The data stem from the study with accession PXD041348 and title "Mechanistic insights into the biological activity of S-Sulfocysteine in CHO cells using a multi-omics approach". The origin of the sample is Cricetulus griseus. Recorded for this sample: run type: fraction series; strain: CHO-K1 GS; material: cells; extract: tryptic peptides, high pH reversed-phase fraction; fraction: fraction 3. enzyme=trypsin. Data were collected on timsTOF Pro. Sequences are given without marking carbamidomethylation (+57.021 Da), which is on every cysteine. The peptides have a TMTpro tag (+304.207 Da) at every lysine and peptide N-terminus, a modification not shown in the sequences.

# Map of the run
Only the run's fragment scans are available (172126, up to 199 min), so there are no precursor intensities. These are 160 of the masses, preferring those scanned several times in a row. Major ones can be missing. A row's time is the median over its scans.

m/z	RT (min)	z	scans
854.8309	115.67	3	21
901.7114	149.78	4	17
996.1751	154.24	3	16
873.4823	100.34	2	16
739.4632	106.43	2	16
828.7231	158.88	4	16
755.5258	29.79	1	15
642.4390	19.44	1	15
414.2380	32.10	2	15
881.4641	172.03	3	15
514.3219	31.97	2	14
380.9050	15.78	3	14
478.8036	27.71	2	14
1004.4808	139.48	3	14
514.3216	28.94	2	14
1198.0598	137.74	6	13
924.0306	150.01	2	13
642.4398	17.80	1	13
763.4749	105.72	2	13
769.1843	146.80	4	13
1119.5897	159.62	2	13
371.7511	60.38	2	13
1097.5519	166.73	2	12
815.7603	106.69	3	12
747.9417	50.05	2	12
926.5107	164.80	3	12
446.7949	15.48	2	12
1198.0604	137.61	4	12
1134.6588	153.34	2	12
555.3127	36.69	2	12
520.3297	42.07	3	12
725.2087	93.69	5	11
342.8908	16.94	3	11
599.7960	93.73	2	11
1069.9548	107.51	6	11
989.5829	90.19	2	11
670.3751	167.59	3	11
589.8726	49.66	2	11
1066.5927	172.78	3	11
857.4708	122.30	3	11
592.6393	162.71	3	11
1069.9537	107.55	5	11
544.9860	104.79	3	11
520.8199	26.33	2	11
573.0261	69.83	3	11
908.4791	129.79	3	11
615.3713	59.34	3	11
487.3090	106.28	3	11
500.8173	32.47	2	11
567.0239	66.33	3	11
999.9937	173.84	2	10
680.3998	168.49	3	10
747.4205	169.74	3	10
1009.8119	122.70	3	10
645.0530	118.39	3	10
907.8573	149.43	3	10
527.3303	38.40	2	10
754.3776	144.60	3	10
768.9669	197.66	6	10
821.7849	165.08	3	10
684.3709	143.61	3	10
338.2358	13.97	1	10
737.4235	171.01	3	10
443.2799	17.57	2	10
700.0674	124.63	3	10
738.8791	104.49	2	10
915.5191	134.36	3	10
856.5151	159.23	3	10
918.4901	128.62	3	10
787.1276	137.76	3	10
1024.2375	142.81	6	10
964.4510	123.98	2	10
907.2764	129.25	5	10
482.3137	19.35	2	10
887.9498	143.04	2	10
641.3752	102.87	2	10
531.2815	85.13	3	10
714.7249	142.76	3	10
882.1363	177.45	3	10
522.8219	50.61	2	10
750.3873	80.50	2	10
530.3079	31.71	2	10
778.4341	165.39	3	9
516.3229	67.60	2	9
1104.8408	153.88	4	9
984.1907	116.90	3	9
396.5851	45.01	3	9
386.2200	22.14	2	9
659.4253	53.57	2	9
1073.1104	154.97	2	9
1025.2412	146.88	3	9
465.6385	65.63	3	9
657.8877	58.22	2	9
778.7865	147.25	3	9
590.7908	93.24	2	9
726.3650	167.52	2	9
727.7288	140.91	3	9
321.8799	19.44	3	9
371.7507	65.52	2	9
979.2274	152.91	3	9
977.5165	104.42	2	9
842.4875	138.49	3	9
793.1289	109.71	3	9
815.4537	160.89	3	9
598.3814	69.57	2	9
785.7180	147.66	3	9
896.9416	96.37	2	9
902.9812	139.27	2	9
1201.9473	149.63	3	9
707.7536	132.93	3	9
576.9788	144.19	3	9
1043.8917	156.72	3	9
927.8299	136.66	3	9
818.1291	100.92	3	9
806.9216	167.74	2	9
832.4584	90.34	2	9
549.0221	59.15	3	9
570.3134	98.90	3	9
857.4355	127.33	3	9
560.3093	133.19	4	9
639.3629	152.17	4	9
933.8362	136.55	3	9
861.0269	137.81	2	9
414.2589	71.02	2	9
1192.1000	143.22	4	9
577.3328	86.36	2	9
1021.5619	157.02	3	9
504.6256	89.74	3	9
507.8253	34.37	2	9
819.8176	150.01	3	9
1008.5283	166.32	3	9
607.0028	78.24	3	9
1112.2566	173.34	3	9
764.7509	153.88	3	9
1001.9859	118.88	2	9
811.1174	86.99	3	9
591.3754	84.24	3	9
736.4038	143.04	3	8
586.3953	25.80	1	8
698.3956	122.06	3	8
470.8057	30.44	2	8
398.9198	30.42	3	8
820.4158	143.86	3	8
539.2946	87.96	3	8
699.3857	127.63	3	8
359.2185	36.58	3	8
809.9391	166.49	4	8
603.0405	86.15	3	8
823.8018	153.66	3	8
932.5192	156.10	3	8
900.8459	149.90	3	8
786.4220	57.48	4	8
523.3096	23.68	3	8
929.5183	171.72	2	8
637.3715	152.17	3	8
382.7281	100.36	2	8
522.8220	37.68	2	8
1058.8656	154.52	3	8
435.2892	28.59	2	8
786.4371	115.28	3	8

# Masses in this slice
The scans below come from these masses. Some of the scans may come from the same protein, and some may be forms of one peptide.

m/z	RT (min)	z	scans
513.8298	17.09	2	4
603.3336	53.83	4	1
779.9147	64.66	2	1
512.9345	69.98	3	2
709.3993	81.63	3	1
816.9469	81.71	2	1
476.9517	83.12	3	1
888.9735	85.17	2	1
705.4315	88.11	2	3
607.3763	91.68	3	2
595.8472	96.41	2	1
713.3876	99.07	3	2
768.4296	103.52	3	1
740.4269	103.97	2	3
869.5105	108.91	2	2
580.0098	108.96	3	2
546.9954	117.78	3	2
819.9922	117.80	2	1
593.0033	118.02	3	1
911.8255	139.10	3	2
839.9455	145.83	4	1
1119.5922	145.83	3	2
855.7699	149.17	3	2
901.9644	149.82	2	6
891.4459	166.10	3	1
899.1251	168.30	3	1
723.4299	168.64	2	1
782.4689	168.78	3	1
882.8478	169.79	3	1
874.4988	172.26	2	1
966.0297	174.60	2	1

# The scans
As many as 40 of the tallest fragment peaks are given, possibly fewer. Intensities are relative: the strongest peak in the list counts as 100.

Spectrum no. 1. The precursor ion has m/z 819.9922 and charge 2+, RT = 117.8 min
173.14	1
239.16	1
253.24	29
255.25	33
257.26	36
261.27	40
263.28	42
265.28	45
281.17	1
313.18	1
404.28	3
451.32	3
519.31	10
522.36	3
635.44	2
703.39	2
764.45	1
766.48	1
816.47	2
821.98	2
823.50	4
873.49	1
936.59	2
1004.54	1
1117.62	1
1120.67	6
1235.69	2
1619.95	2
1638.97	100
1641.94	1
Fragment matches: [(451.32, "y1+"), (522.36, "y2+"), (635.44, "y3+"), (766.48, "y4+"), (823.50, "y5+"), (936.59, "y6+"), (1120.67, "y8+"), (1235.69, "y9+"), (404.28, "b1+"), (519.31, "b2+"), (703.39, "b4+"), (816.47, "b5+"), (873.49, "b6+"), (1004.54, "b7+"), (1117.62, "b8+"), (1638.97, "p+")]
Likeliest peptide: VDPSLGMIAK
Match probability: 90%
From: Carnitine O-palmitoyltransferase 1, liver isoform (Cpt1a, A0A8C2QKQ4)

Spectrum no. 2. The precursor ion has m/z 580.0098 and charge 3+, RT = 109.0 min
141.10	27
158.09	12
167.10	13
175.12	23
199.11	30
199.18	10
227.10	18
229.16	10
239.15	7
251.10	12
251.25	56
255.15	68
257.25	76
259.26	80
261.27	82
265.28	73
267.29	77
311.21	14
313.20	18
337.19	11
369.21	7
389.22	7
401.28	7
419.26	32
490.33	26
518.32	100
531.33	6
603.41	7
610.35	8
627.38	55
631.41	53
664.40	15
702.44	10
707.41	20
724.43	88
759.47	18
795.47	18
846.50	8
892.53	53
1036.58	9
Fragment matches: [(175.12, "y1+"), (401.28, "y3+"), (627.38, "y5+"), (724.43, "y6+"), (795.47, "y7+"), (892.53, "y8+"), (1036.58, "y10+"), (419.26, "b2+"), (518.32, "b3+"), (631.41, "b4+"), (702.44, "b5+"), (759.47, "b6+"), (846.50, "b7+"), (158.09, "y1-NH3+"), (610.35, "y5-NH3+"), (707.41, "y6-NH3+"), (490.33, "a3+"), (603.41, "a4+"), (199.11, "internal PE-CO"), (227.10, "internal PE")]
Likeliest peptide: GGVIAGSPAPPELIR
Match probability: 99%
From: Medium-chain acyl-CoA ligase ACSF2, mitochondrial (Acsf2, G3HBE7)

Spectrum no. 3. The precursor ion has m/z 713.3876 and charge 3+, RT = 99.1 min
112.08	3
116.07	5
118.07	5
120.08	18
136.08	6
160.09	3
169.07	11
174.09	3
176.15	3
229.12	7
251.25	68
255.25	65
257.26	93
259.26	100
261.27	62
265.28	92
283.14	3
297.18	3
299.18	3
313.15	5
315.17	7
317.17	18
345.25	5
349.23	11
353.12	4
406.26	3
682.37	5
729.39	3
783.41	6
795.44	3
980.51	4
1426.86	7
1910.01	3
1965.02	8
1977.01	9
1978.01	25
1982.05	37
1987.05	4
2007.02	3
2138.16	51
Fragment matches: [(406.26, "b1+"), (682.37, "b3+"), (783.41, "b4+"), (2138.16, "p+"), (120.08, "immonium F"), (136.08, "immonium Y")]
Likeliest peptide: TFETVGQDKWYR
Match probability: 90%
From: Medium-chain acyl-CoA ligase ACSF2, mitochondrial (Acsf2, G3HBE7)

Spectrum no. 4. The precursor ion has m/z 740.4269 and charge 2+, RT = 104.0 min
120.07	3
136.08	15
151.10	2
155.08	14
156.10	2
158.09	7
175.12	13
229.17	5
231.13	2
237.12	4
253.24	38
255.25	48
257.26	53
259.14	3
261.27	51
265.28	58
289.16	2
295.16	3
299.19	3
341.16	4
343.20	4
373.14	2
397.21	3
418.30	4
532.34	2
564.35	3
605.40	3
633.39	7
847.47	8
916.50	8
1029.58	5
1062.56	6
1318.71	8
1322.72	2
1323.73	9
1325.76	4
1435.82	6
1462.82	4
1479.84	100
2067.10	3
Fragment matches: [(175.12, "y1+"), (564.35, "y4+"), (847.47, "y7+"), (1062.56, "y9+"), (418.30, "b1+"), (532.34, "b2+"), (633.39, "b3+"), (916.50, "b6+"), (1029.58, "b7+"), (158.09, "y1-NH3+"), (605.40, "a3+"), (1479.84, "p+"), (136.08, "immonium Y")]
Likeliest peptide: LNTPGELYIR
Match probability: 99%
From: Medium-chain acyl-CoA ligase ACSF2, mitochondrial (Acsf2, G3HBE7)

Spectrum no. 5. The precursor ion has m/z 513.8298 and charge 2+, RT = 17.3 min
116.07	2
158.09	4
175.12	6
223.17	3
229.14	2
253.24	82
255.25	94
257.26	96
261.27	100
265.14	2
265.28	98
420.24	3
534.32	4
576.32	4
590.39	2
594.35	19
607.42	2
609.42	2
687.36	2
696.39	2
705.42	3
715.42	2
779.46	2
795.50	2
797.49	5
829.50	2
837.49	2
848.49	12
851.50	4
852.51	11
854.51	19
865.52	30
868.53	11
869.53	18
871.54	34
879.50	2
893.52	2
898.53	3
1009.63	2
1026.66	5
Fragment matches: nothing assigned
Likeliest peptide: no confident match

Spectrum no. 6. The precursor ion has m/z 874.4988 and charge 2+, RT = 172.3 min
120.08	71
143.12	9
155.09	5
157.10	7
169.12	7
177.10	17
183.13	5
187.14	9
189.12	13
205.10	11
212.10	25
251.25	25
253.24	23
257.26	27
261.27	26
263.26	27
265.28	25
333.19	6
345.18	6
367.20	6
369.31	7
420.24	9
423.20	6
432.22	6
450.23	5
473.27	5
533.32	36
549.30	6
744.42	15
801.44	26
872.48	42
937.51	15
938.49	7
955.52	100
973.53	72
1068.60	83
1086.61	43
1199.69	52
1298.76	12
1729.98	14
Fragment matches: [(189.12, "y2+"), (450.23, "y5+"), (549.30, "y6+"), (420.24, "b1+"), (533.32, "b2+"), (744.42, "b4+"), (801.44, "b5+"), (872.48, "b6+"), (973.53, "b7+"), (1086.61, "b8+"), (1199.69, "b9+"), (1298.76, "b10+"), (955.52, "b7-H2O+"), (1068.60, "b8-H2O+"), (157.10, "internal VG"), (177.10, "internal GF-CO"), (205.10, "internal GF"), (212.10, "internal PN"), (120.08, "immonium F")]
Likeliest peptide: DIPNGATLLVGGFGL
Match probability: 99%
From: Succinyl-CoA:3-ketoacid-coenzyme A transferase (Oxct1, G3HHF3)

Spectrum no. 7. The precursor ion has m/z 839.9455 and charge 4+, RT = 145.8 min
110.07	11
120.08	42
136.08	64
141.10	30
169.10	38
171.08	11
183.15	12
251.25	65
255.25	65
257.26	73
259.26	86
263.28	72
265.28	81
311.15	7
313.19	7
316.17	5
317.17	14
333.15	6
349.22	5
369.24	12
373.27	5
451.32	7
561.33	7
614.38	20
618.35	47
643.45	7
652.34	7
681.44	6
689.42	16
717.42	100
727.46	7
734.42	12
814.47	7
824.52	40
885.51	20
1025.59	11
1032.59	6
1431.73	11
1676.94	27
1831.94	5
Fragment matches: [(614.38, "y2+"), (727.46, "y3+"), (824.52, "y4+"), (1025.59, "y7+"), (561.33, "b4+"), (618.35, "b5+"), (717.42, "b6+"), (814.47, "b7+"), (885.51, "b8+"), (1032.59, "b9+"), (689.42, "a6+"), (120.08, "immonium F"), (136.08, "immonium Y")]
Likeliest peptide: AGGAGVPAFYTSTGYGTLVQEGGSPIKY
Match probability: 90%
From: Succinyl-CoA:3-ketoacid-coenzyme A transferase (Oxct1, G3HHF3)

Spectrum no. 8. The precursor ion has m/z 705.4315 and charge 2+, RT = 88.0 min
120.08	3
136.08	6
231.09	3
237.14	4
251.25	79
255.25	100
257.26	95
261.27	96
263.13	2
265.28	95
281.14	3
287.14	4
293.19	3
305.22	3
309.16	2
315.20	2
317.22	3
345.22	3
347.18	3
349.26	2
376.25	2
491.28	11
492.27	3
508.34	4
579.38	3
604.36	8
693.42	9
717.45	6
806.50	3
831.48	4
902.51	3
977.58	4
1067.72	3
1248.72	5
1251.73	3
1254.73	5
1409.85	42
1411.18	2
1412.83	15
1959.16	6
Fragment matches: [(508.34, "y2+"), (579.38, "y3+"), (693.42, "y4+"), (806.50, "y5+"), (376.25, "b1+"), (491.28, "b2+"), (604.36, "b3+"), (717.45, "b4+"), (831.48, "b5+"), (902.51, "b6+"), (1409.85, "p+")]
Likeliest peptide: ADLINAGK
Match probability: 85%
From: Succinyl-CoA:3-ketoacid-coenzyme A transferase (Oxct1, G3HHF3)

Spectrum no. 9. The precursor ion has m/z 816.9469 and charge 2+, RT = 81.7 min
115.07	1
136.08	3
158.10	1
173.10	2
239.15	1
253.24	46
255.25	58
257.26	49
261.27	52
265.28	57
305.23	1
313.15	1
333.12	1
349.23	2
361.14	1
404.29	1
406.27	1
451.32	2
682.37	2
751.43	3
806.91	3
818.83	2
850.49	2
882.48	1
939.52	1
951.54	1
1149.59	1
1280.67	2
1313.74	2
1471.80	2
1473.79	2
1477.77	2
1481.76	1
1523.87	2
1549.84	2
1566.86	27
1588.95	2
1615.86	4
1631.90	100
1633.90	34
Fragment matches: [(451.32, "y1+"), (751.43, "y4+"), (850.49, "y5+"), (951.54, "y6+"), (682.37, "b3+"), (882.48, "b5+"), (939.52, "b6+")]
Likeliest peptide: TFETVGQDK
Match probability: 90%
From: Medium-chain acyl-CoA ligase ACSF2, mitochondrial (Acsf2, G3HBE7)

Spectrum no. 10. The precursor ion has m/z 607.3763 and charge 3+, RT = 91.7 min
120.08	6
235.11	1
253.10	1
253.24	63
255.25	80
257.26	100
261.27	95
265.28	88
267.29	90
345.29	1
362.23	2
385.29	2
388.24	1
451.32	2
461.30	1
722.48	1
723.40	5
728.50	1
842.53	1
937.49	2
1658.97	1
Fragment matches: [(451.32, "y1+"), (362.23, "b1+"), (461.30, "b2+"), (723.40, "b4+"), (937.49, "b6+"), (120.08, "immonium F")]
Likeliest peptide: GVFDVDKK
Match probability: 90%
From: Succinyl-CoA:3-ketoacid-coenzyme A transferase (Oxct1, G3HHF3)

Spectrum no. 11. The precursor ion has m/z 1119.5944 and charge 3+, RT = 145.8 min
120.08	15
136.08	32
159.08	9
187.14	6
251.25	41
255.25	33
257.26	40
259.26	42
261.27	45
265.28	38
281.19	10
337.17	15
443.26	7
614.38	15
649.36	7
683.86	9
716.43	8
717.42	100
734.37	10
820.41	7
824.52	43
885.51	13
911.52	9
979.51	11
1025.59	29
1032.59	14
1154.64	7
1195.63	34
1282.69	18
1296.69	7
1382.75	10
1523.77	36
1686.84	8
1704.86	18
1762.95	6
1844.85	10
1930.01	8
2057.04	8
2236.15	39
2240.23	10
Same neutral mass as scan 7, at another charge and at about the same time. The peaks in common include scan 7's b6+, b8+, y2+, y4+ and y7+.
Fragment matches: [(614.38, "y2+"), (824.52, "y4+"), (1025.59, "y7+"), (1154.64, "y8+"), (1282.69, "y9+"), (717.42, "b6+"), (885.51, "b8+"), (1195.63, "b10+"), (1296.69, "b11+"), (1704.86, "b15+"), (1523.77, "b14-H2O+"), (1686.84, "b15-H2O+"), (2057.04, "b19-H2O+"), (136.08, "immonium Y")]
Likeliest peptide: AGGAGVPAFYTSTGYGTLVQEGGSPIKY
Match probability: 90%
From: Succinyl-CoA:3-ketoacid-coenzyme A transferase (Oxct1, G3HHF3)

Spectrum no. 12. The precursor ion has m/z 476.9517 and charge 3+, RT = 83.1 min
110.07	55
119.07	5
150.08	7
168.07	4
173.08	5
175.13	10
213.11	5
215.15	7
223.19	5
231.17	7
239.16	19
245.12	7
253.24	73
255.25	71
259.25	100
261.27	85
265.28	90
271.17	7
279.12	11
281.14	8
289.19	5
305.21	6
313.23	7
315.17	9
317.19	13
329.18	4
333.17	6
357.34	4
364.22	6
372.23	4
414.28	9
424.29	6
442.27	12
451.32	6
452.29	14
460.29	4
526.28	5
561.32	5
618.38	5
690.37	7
Fragment matches: nothing assigned
Likeliest peptide: no confident match

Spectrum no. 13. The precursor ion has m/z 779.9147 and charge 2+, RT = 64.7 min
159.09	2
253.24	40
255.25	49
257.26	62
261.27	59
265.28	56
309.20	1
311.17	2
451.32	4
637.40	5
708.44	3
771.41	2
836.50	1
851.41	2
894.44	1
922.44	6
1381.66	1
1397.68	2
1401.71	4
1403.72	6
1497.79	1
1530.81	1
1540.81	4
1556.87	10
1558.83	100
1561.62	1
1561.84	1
Fragment matches: [(451.32, "y1+"), (637.40, "y2+"), (708.44, "y3+"), (836.50, "y4+"), (851.41, "b5+"), (922.44, "b6+"), (771.41, "p-NH3++"), (1558.83, "p+"), (159.09, "immonium W")]
Likeliest peptide: SCNGQAWK
Match probability: 90%
From: Malonyl-CoA-acyl carrier protein transacylase, mitochondrial (I79_015852, G3HXT8)

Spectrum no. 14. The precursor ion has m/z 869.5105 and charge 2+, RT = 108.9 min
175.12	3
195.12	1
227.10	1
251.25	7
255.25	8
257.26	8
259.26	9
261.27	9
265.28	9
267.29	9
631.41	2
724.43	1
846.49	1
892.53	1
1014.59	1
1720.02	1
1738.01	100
The same neutral mass as scan 2, in a different charge state and at about the same time. Recurring here: that scan's b4+, b7+, y1+, y6+ and y8+.
Fragment matches: [(175.12, "y1+"), (724.43, "y6+"), (892.53, "y8+"), (631.41, "b4+"), (846.49, "b7+"), (1014.59, "b9+"), (1738.01, "p+")]
Likeliest peptide: GGVIAGSPAPPELIR
Match probability: 90%
From: Medium-chain acyl-CoA ligase ACSF2, mitochondrial (Acsf2, G3HBE7)

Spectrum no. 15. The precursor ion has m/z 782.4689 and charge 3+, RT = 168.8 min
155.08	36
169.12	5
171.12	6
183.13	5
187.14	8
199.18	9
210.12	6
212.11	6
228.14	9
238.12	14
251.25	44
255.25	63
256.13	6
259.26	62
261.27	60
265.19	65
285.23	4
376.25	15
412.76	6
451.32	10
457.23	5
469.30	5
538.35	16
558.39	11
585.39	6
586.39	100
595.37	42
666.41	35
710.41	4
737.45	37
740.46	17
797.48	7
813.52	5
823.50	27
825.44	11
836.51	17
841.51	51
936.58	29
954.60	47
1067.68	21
Fragment matches: [(451.32, "y1+"), (538.35, "y2+"), (595.37, "y3+"), (666.41, "y4+"), (737.45, "y5+"), (836.51, "y6+"), (376.25, "b1+"), (586.39, "b3+"), (740.46, "b5+"), (841.51, "b6+"), (954.60, "b7+"), (1067.68, "b8+"), (823.50, "b6-H2O+"), (936.58, "b7-H2O+"), (558.39, "a3+"), (155.08, "internal PG"), (238.12, "internal PGT-H2O"), (256.13, "internal PGT"), (457.23, "internal LLDD")]
Likeliest peptide: APLPGTLLLDDVVAAGSK
Match probability: 99%
From: Medium-chain acyl-CoA ligase ACSF2, mitochondrial (Acsf2, G3HBE7)

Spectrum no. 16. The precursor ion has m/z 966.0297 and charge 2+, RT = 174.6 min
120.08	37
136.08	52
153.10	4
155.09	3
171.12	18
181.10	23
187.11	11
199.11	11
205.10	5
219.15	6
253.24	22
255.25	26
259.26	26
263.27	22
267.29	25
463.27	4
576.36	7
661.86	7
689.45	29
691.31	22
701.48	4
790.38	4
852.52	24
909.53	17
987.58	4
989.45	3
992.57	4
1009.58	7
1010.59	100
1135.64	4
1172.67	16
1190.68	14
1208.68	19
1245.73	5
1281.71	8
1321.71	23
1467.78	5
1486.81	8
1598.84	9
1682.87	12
Fragment matches: [(576.36, "b3+"), (689.45, "b4+"), (852.52, "b5+"), (909.53, "b6+"), (1010.59, "b7+"), (1208.68, "b9+"), (1486.81, "b11+"), (992.57, "b7-H2O+"), (1190.68, "b9-H2O+"), (1321.71, "b10-H2O+"), (1682.87, "b13-H2O+"), (181.10, "internal TP-H2O"), (199.11, "internal TP"), (691.31, "internal PTMFVD"), (120.08, "immonium F"), (136.08, "immonium Y")]
Likeliest peptide: GTLLYGTPTMFVDVL
Match probability: 99%
From: Medium-chain acyl-CoA ligase ACSF2, mitochondrial (Acsf2, G3HBE7)

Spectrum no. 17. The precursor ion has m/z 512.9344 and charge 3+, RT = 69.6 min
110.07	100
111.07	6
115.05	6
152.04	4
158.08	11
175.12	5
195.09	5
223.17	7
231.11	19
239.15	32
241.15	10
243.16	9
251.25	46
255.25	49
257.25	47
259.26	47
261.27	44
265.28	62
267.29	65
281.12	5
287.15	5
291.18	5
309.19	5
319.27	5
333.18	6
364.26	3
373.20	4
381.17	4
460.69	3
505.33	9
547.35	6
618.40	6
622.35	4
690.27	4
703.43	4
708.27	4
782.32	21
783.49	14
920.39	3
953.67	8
Fragment matches: [(175.12, "y1+"), (782.32, "y6+"), (505.33, "b2+"), (708.27, "y5-NH3+"), (364.26, "a1+"), (110.07, "immonium H")]
Likeliest peptide: SLLHGQCFDR
Match probability: 90%
From: Carnitine O-palmitoyltransferase 1, liver isoform (Cpt1a, A0A8C2QKQ4)

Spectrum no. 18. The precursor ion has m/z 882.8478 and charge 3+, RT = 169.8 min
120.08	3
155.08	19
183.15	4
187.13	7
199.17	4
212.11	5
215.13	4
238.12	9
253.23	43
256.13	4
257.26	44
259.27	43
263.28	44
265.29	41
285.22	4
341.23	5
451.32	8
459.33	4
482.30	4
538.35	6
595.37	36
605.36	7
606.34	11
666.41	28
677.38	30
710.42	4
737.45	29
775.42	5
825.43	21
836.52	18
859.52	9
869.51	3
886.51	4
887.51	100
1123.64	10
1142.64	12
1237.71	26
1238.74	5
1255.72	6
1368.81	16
Against scan 15, this peptide measures about 301.14 Da heavier. The peaks in common include that scan's y1+, y2+, y3+, y4+, y5+ and y6+. Shifted by that mass: that scan's b1+ to 677.38 (b4+ here), b3+ to 887.51 (b6+ here), b6+ to 1142.64 (b9+ here), b7+ to 1255.72 (b10+ here), b8+ to 1368.81 (b11+ here).
Fragment matches: [(451.32, "y1+"), (538.35, "y2+"), (595.37, "y3+"), (666.41, "y4+"), (737.45, "y5+"), (836.52, "y6+"), (606.34, "b3+"), (677.38, "b4+"), (887.51, "b6+"), (1142.64, "b9+"), (1255.72, "b10+"), (1368.81, "b11+"), (869.51, "b6-H2O+"), (1237.71, "b10-H2O+"), (859.52, "a6+"), (155.08, "internal PG"), (238.12, "internal PGT-H2O"), (256.13, "internal PGT"), (482.30, "internal PGTLL")]
Likeliest peptide: SVDAPLPGTLLLDDVVAAGSK
Match probability: 99%
From: Medium-chain acyl-CoA ligase ACSF2, mitochondrial (Acsf2, G3HBE7)

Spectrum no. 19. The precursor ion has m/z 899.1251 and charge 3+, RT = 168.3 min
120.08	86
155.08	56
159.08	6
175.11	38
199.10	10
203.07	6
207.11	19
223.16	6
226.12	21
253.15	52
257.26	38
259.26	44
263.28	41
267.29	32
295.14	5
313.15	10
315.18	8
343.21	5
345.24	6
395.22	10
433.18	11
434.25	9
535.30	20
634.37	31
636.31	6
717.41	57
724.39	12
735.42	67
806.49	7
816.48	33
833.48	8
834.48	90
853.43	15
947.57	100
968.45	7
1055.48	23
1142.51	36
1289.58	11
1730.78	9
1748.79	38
Fragment matches: [(724.39, "y6+"), (853.43, "y7+"), (968.45, "y8+"), (1055.48, "y9+"), (1142.51, "y10+"), (1289.58, "y11+"), (1748.79, "y16+"), (434.25, "b1+"), (535.30, "b2+"), (634.37, "b3+"), (735.42, "b4+"), (834.48, "b5+"), (947.57, "b6+"), (1730.78, "y16-H2O+"), (717.41, "b4-H2O+"), (816.48, "b5-H2O+"), (806.49, "a5+"), (155.08, "internal PG"), (295.14, "internal FF"), (313.15, "internal PGAS"), (120.08, "immonium F")]
Likeliest peptide: ETVTVLPGASFFSSDESFAMIR
Match probability: 99%
From: Succinyl-CoA:3-ketoacid-coenzyme A transferase (Oxct1, G3HHF3)

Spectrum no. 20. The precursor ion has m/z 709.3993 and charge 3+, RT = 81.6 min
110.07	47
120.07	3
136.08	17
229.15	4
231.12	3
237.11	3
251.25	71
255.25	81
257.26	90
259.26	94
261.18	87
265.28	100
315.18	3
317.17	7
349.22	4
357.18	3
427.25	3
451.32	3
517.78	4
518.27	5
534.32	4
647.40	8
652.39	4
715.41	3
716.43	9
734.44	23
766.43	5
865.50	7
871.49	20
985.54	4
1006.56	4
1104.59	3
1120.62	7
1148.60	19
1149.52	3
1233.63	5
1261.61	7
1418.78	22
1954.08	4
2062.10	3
Fragment matches: [(451.32, "y1+"), (652.39, "y3+"), (766.43, "y4+"), (865.50, "y5+"), (534.32, "b3+"), (647.40, "b4+"), (734.44, "b5+"), (871.49, "b6+"), (517.78, "b7++"), (1148.60, "b8+"), (716.43, "b5-H2O+"), (427.25, "b6-H2O++"), (110.07, "immonium H"), (136.08, "immonium Y")]
Likeliest peptide: GATLSHYNIVNNSK
Match probability: 99%
From: Medium-chain acyl-CoA ligase ACSF2, mitochondrial (Acsf2, G3HBE7)

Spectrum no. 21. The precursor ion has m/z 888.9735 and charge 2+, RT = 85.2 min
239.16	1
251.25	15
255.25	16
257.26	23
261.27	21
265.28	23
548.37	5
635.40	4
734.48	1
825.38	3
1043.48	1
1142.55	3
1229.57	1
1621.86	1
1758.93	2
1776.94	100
Fragment matches: [(548.37, "y2+"), (635.40, "y3+"), (734.48, "y4+"), (825.38, "b5+"), (1043.48, "b7+"), (1142.55, "b8+"), (1229.57, "b9+"), (1776.94, "p+")]
Likeliest peptide: STGCDFAVSPK
Match probability: 90%
From: Succinyl-CoA:3-ketoacid-coenzyme A transferase (Oxct1, G3HHF3)

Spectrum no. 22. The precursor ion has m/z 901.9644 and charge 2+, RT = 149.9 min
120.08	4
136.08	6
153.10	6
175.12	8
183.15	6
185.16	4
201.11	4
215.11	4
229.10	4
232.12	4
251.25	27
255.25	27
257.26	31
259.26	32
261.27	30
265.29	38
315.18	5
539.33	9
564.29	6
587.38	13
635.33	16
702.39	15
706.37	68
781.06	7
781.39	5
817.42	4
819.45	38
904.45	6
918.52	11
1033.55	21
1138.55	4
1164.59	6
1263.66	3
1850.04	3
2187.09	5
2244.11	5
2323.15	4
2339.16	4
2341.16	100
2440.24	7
Fragment matches: nothing assigned
Likeliest peptide: none found
Part of the spectrum fits: SGDAAIVDMVPGKPMCVESFSDYPPLGR (4+, m/z 901.71): y1+ 175.12, y5+ 539.33, b3+ 564.29, b4+ 635.33, y6+ 702.39, b5+ 706.37, y7+ 817.42, b6+ 819.45, y8+ 904.45, b7+ 918.52, b8+ 1033.55, y10+ 1138.55, b9+ 1164.59, b10+ 1263.66, b13+ 1850.04, y16+ 2187.09, y17+ 2244.11, y18+ 2341.16, y19+ 2440.24

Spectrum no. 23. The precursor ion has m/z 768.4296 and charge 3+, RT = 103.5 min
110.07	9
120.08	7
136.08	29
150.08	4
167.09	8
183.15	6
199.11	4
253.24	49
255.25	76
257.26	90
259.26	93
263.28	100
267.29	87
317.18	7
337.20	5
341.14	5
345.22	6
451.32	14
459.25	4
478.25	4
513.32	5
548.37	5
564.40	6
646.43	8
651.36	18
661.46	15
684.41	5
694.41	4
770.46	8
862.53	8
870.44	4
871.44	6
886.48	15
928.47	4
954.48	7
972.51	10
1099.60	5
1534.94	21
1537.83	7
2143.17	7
Fragment matches: [(451.32, "y1+"), (564.40, "y2+"), (661.46, "y3+"), (862.53, "y6+"), (651.36, "b4+"), (871.44, "b6+"), (972.51, "b7+"), (954.48, "b7-H2O+"), (136.08, "immonium Y")]
Likeliest peptide: TSTGYGTLVQEGGSPIK
Match probability: 90%
From: Succinyl-CoA:3-ketoacid-coenzyme A transferase (Oxct1, G3HHF3)

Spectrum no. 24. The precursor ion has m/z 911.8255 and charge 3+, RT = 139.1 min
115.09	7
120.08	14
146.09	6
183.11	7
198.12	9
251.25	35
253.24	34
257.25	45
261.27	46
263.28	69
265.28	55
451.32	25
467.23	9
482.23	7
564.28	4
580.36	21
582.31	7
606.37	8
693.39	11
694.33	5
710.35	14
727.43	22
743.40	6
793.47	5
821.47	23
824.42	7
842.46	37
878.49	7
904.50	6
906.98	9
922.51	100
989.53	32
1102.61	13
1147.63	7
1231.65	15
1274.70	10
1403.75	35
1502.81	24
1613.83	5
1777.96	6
Fragment matches: [(451.32, "y1+"), (580.36, "y2+"), (727.43, "y3+"), (842.46, "y4+"), (989.53, "y5+"), (1102.61, "y6+"), (1231.65, "y7+"), (606.37, "b3+"), (821.47, "b5+"), (922.51, "b6+"), (1147.63, "b8+"), (1403.75, "b10+"), (1502.81, "b11+"), (904.50, "b6-H2O+"), (1613.83, "b12-H2O+"), (793.47, "a5+"), (120.08, "immonium F")]
Likeliest peptide: LSTSQTPQQQVELFDFEK
Match probability: 99%
From: Carnitine O-palmitoyltransferase 1, liver isoform (Cpt1a, A0A8C2QKQ4)

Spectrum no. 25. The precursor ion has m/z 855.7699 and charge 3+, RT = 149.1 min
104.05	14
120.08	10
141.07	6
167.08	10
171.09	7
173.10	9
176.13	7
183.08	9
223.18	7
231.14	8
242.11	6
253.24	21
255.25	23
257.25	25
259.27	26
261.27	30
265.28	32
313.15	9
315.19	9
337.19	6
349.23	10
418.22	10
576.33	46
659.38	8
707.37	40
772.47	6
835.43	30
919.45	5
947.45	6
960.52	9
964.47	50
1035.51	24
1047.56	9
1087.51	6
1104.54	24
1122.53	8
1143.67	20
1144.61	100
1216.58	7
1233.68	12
Fragment matches: [(659.38, "y6+"), (772.47, "y7+"), (960.52, "y9+"), (1047.56, "y10+"), (1144.61, "y11+"), (576.33, "b3+"), (707.37, "b4+"), (835.43, "b5+"), (964.47, "b6+"), (1035.51, "b7+"), (1122.53, "b8+"), (947.45, "b6-NH3+"), (1104.54, "b8-H2O+"), (242.11, "internal PSG"), (104.05, "immonium M")]
Likeliest peptide: AEAMQEASEAVPSGMLSVLGQR
Match probability: 99%
From: Malonyl-CoA-acyl carrier protein transacylase, mitochondrial (I79_015852, G3HXT8)

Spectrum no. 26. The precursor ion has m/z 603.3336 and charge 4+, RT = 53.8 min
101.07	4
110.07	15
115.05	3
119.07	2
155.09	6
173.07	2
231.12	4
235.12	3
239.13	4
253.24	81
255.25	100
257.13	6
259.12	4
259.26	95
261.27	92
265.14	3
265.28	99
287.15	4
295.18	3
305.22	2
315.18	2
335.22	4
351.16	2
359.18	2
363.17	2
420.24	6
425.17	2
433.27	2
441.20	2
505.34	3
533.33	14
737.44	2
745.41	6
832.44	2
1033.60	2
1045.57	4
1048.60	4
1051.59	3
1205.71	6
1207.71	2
Fragment matches: nothing assigned
Likeliest peptide: no reliable match

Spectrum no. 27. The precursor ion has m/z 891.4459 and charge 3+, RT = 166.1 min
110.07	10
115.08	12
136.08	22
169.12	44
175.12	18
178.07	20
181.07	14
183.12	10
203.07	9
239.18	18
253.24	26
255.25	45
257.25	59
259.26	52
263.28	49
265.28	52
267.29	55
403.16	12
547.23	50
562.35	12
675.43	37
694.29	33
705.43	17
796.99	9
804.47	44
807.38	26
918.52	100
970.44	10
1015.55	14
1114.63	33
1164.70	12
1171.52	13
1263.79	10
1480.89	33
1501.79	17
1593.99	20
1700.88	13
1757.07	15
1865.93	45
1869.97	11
Fragment matches: [(175.12, "y1+"), (547.23, "y4+"), (694.29, "y5+"), (807.38, "y6+"), (970.44, "y7+"), (1171.52, "y9+"), (562.35, "b3+"), (675.43, "b4+"), (804.47, "b5+"), (918.52, "b6+"), (1114.63, "b8+"), (1501.79, "b11+"), (1865.93, "b14+"), (136.08, "immonium Y")]
Likeliest peptide: SLGIENPVCQVSNYLFPDCR
Match probability: 99%
From: Malonyl-CoA-acyl carrier protein transacylase, mitochondrial (I79_015852, G3HXT8)

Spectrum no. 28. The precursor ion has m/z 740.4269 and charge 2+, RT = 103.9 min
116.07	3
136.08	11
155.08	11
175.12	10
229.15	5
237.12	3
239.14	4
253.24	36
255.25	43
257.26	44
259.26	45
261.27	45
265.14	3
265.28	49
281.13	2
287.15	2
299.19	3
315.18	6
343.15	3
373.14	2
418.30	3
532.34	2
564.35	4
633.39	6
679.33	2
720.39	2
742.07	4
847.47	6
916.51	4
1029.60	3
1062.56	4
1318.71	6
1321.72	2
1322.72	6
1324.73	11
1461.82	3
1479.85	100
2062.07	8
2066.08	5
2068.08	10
Same precursor as scan 4 and at about the same time. Recurring here: scan 4's b2+, b3+, b6+, b7+, y1+, y4+, y7+ and y9+.
Fragment matches: [(175.12, "y1+"), (564.35, "y4+"), (847.47, "y7+"), (1062.56, "y9+"), (418.30, "b1+"), (532.34, "b2+"), (633.39, "b3+"), (916.51, "b6+"), (1029.60, "b7+"), (1479.85, "p+"), (136.08, "immonium Y")]
Likeliest peptide: LNTPGELYIR
Match probability: 90%
From: Medium-chain acyl-CoA ligase ACSF2, mitochondrial (Acsf2, G3HBE7)

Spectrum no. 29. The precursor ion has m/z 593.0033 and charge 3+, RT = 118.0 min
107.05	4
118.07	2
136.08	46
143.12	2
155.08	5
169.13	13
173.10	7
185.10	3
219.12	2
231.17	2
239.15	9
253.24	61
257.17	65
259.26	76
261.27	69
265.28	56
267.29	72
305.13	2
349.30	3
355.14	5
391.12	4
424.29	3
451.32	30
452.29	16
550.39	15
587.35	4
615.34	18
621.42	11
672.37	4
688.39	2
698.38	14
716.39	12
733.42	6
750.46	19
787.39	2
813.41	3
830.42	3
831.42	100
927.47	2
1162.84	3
Fragment matches: [(451.32, "y1+"), (550.39, "y2+"), (621.42, "y3+"), (750.46, "y4+"), (452.29, "b1+"), (615.34, "b2+"), (716.39, "b3+"), (831.42, "b4+"), (698.38, "b3-H2O+"), (813.41, "b4-H2O+"), (424.29, "a1+"), (587.35, "a2+"), (688.39, "a3+"), (136.08, "immonium Y")]
Likeliest peptide: FYTDPVEAVK
Match probability: 99%
From: Succinyl-CoA:3-ketoacid-coenzyme A transferase (Oxct1, G3HHF3)

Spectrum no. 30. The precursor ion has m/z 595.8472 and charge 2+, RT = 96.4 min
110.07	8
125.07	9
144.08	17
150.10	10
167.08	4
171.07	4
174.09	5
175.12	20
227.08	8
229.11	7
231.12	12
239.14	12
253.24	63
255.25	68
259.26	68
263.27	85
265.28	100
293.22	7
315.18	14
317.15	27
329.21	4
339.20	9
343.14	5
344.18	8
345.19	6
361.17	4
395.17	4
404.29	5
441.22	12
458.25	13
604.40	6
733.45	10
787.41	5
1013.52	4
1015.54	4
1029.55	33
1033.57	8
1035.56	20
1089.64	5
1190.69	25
Fragment matches: [(175.12, "y1+"), (458.25, "y3+"), (787.41, "y6+"), (404.29, "b1+"), (604.40, "b3+"), (733.45, "b4+"), (441.22, "y3-NH3+"), (1190.69, "p+")]
Likeliest peptide: VLSEPWR
Match probability: 40%
From: Carnitine O-palmitoyltransferase 1, liver isoform (Cpt1a, A0A8C2QKQ4), if the peptide is right

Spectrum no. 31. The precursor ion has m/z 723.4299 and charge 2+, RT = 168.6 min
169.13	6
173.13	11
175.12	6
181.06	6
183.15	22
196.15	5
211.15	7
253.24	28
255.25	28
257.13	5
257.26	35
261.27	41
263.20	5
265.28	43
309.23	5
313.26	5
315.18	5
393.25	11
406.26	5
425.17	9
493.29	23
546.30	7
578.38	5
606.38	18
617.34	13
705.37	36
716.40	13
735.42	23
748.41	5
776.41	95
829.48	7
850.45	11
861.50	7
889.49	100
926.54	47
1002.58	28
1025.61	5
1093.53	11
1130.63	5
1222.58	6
Fragment matches: [(406.26, "b1+"), (493.29, "b2+"), (705.37, "b4+"), (776.41, "b5+"), (889.49, "b6+"), (1002.58, "b7+"), (1130.63, "b8+"), (748.41, "a5+"), (861.50, "a6+")]
Likeliest peptide: TSPDALIQLAL
Match probability: 99%
From: Carnitine O-palmitoyltransferase 1, liver isoform (Cpt1a, A0A8C2QKQ4)

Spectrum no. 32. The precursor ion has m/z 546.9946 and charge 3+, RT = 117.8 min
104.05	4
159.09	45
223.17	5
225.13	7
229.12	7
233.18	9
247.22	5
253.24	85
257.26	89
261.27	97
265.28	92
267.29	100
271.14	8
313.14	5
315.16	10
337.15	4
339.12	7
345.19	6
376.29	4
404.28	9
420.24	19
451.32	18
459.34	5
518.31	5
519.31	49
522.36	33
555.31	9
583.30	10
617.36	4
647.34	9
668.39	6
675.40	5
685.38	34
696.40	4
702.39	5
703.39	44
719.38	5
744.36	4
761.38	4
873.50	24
The same neutral mass as scan 1, in a different charge state and at about the same time. Recurring here: that scan's b1+, b2+, b4+, b6+, y1+ and y2+.
Fragment matches: [(451.32, "y1+"), (522.36, "y2+"), (404.28, "b1+"), (519.31, "b2+"), (703.39, "b4+"), (873.50, "b6+"), (685.38, "b4-H2O+"), (376.29, "a1+"), (675.40, "a4+"), (104.05, "immonium M")]
Likeliest peptide: VDPSLGMIAK
Match probability: 99%
From: Carnitine O-palmitoyltransferase 1, liver isoform (Cpt1a, A0A8C2QKQ4)

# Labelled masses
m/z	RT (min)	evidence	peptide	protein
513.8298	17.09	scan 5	unassigned	-
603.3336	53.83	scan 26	unassigned	-
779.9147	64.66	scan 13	SCNGQAWK	Malonyl-CoA-acyl carrier protein transacylase, mitochondrial (G3HXT8)
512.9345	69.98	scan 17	SLLHGQCFDR	Cpt1a
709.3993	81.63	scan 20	GATLSHYNIVNNSK	Acsf2
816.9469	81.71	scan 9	TFETVGQDK	Acsf2
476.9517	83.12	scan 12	unassigned	-
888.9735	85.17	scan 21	STGCDFAVSPK	Oxct1
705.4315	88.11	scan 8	ADLINAGK	Oxct1
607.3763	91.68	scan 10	GVFDVDKK	Oxct1
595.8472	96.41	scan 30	VLSEPWR (only a guess)	Cpt1a, if the peptide is right
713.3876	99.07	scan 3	TFETVGQDKWYR	Acsf2
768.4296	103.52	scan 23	TSTGYGTLVQEGGSPIK	Oxct1
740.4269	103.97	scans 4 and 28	LNTPGELYIR	Acsf2
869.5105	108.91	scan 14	GGVIAGSPAPPELIR	Acsf2
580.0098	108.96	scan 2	GGVIAGSPAPPELIR	Acsf2
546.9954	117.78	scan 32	VDPSLGMIAK	Cpt1a
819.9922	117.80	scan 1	VDPSLGMIAK	Cpt1a
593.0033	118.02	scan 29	FYTDPVEAVK	Oxct1
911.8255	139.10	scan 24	LSTSQTPQQQVELFDFEK	Cpt1a
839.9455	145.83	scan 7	AGGAGVPAFYTSTGYGTLVQEGGSPIKY	Oxct1
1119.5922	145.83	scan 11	AGGAGVPAFYTSTGYGTLVQEGGSPIKY	Oxct1
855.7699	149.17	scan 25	AEAMQEASEAVPSGMLSVLGQR	Malonyl-CoA-acyl carrier protein transacylase, mitochondrial (G3HXT8)
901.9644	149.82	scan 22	unassigned	-
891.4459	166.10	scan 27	SLGIENPVCQVSNYLFPDCR	Malonyl-CoA-acyl carrier protein transacylase, mitochondrial (G3HXT8)
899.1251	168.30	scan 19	ETVTVLPGASFFSSDESFAMIR	Oxct1
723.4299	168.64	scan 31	TSPDALIQLAL	Cpt1a
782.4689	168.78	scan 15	APLPGTLLLDDVVAAGSK	Acsf2
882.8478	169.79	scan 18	SVDAPLPGTLLLDDVVAAGSK	Acsf2
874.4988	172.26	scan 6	DIPNGATLLVGGFGL	Oxct1
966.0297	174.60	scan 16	GTLLYGTPTMFVDVL	Acsf2

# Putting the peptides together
- Scans 1, 17, 24, 31 and 32: 4 peptides of Carnitine O-palmitoyltransferase 1, liver isoform (Cpt1a, A0A8C2QKQ4). These scans cover residues 77-86, 442-451, 564-574 and 684-701 of its 773 residues. Scan 30 may belong here too.
- Scans 2, 3, 4, 9, 14, 15, 16, 18, 20 and 28: 8 peptides of Medium-chain acyl-CoA ligase ACSF2, mitochondrial (Acsf2, G3HBE7). These scans cover residues 218-238, 272-285, 350-364, 379-393, 455-464 and 479-490 of its 615 residues.
- Scans 6, 7, 8, 10, 11, 19, 21, 23 and 29: 8 peptides of Succinyl-CoA:3-ketoacid-coenzyme A transferase (Oxct1, G3HHF3). These scans cover residues 42-66, 147-174, 361-390, 474-481 and 501-511 of its 520 residues.
- Scans 13, 25 and 27: 3 peptides of Malonyl-CoA-acyl carrier protein transacylase, mitochondrial (I79_015852, G3HXT8). These scans cover residues 225-246, 263-282 and 406-413 of its 429 residues.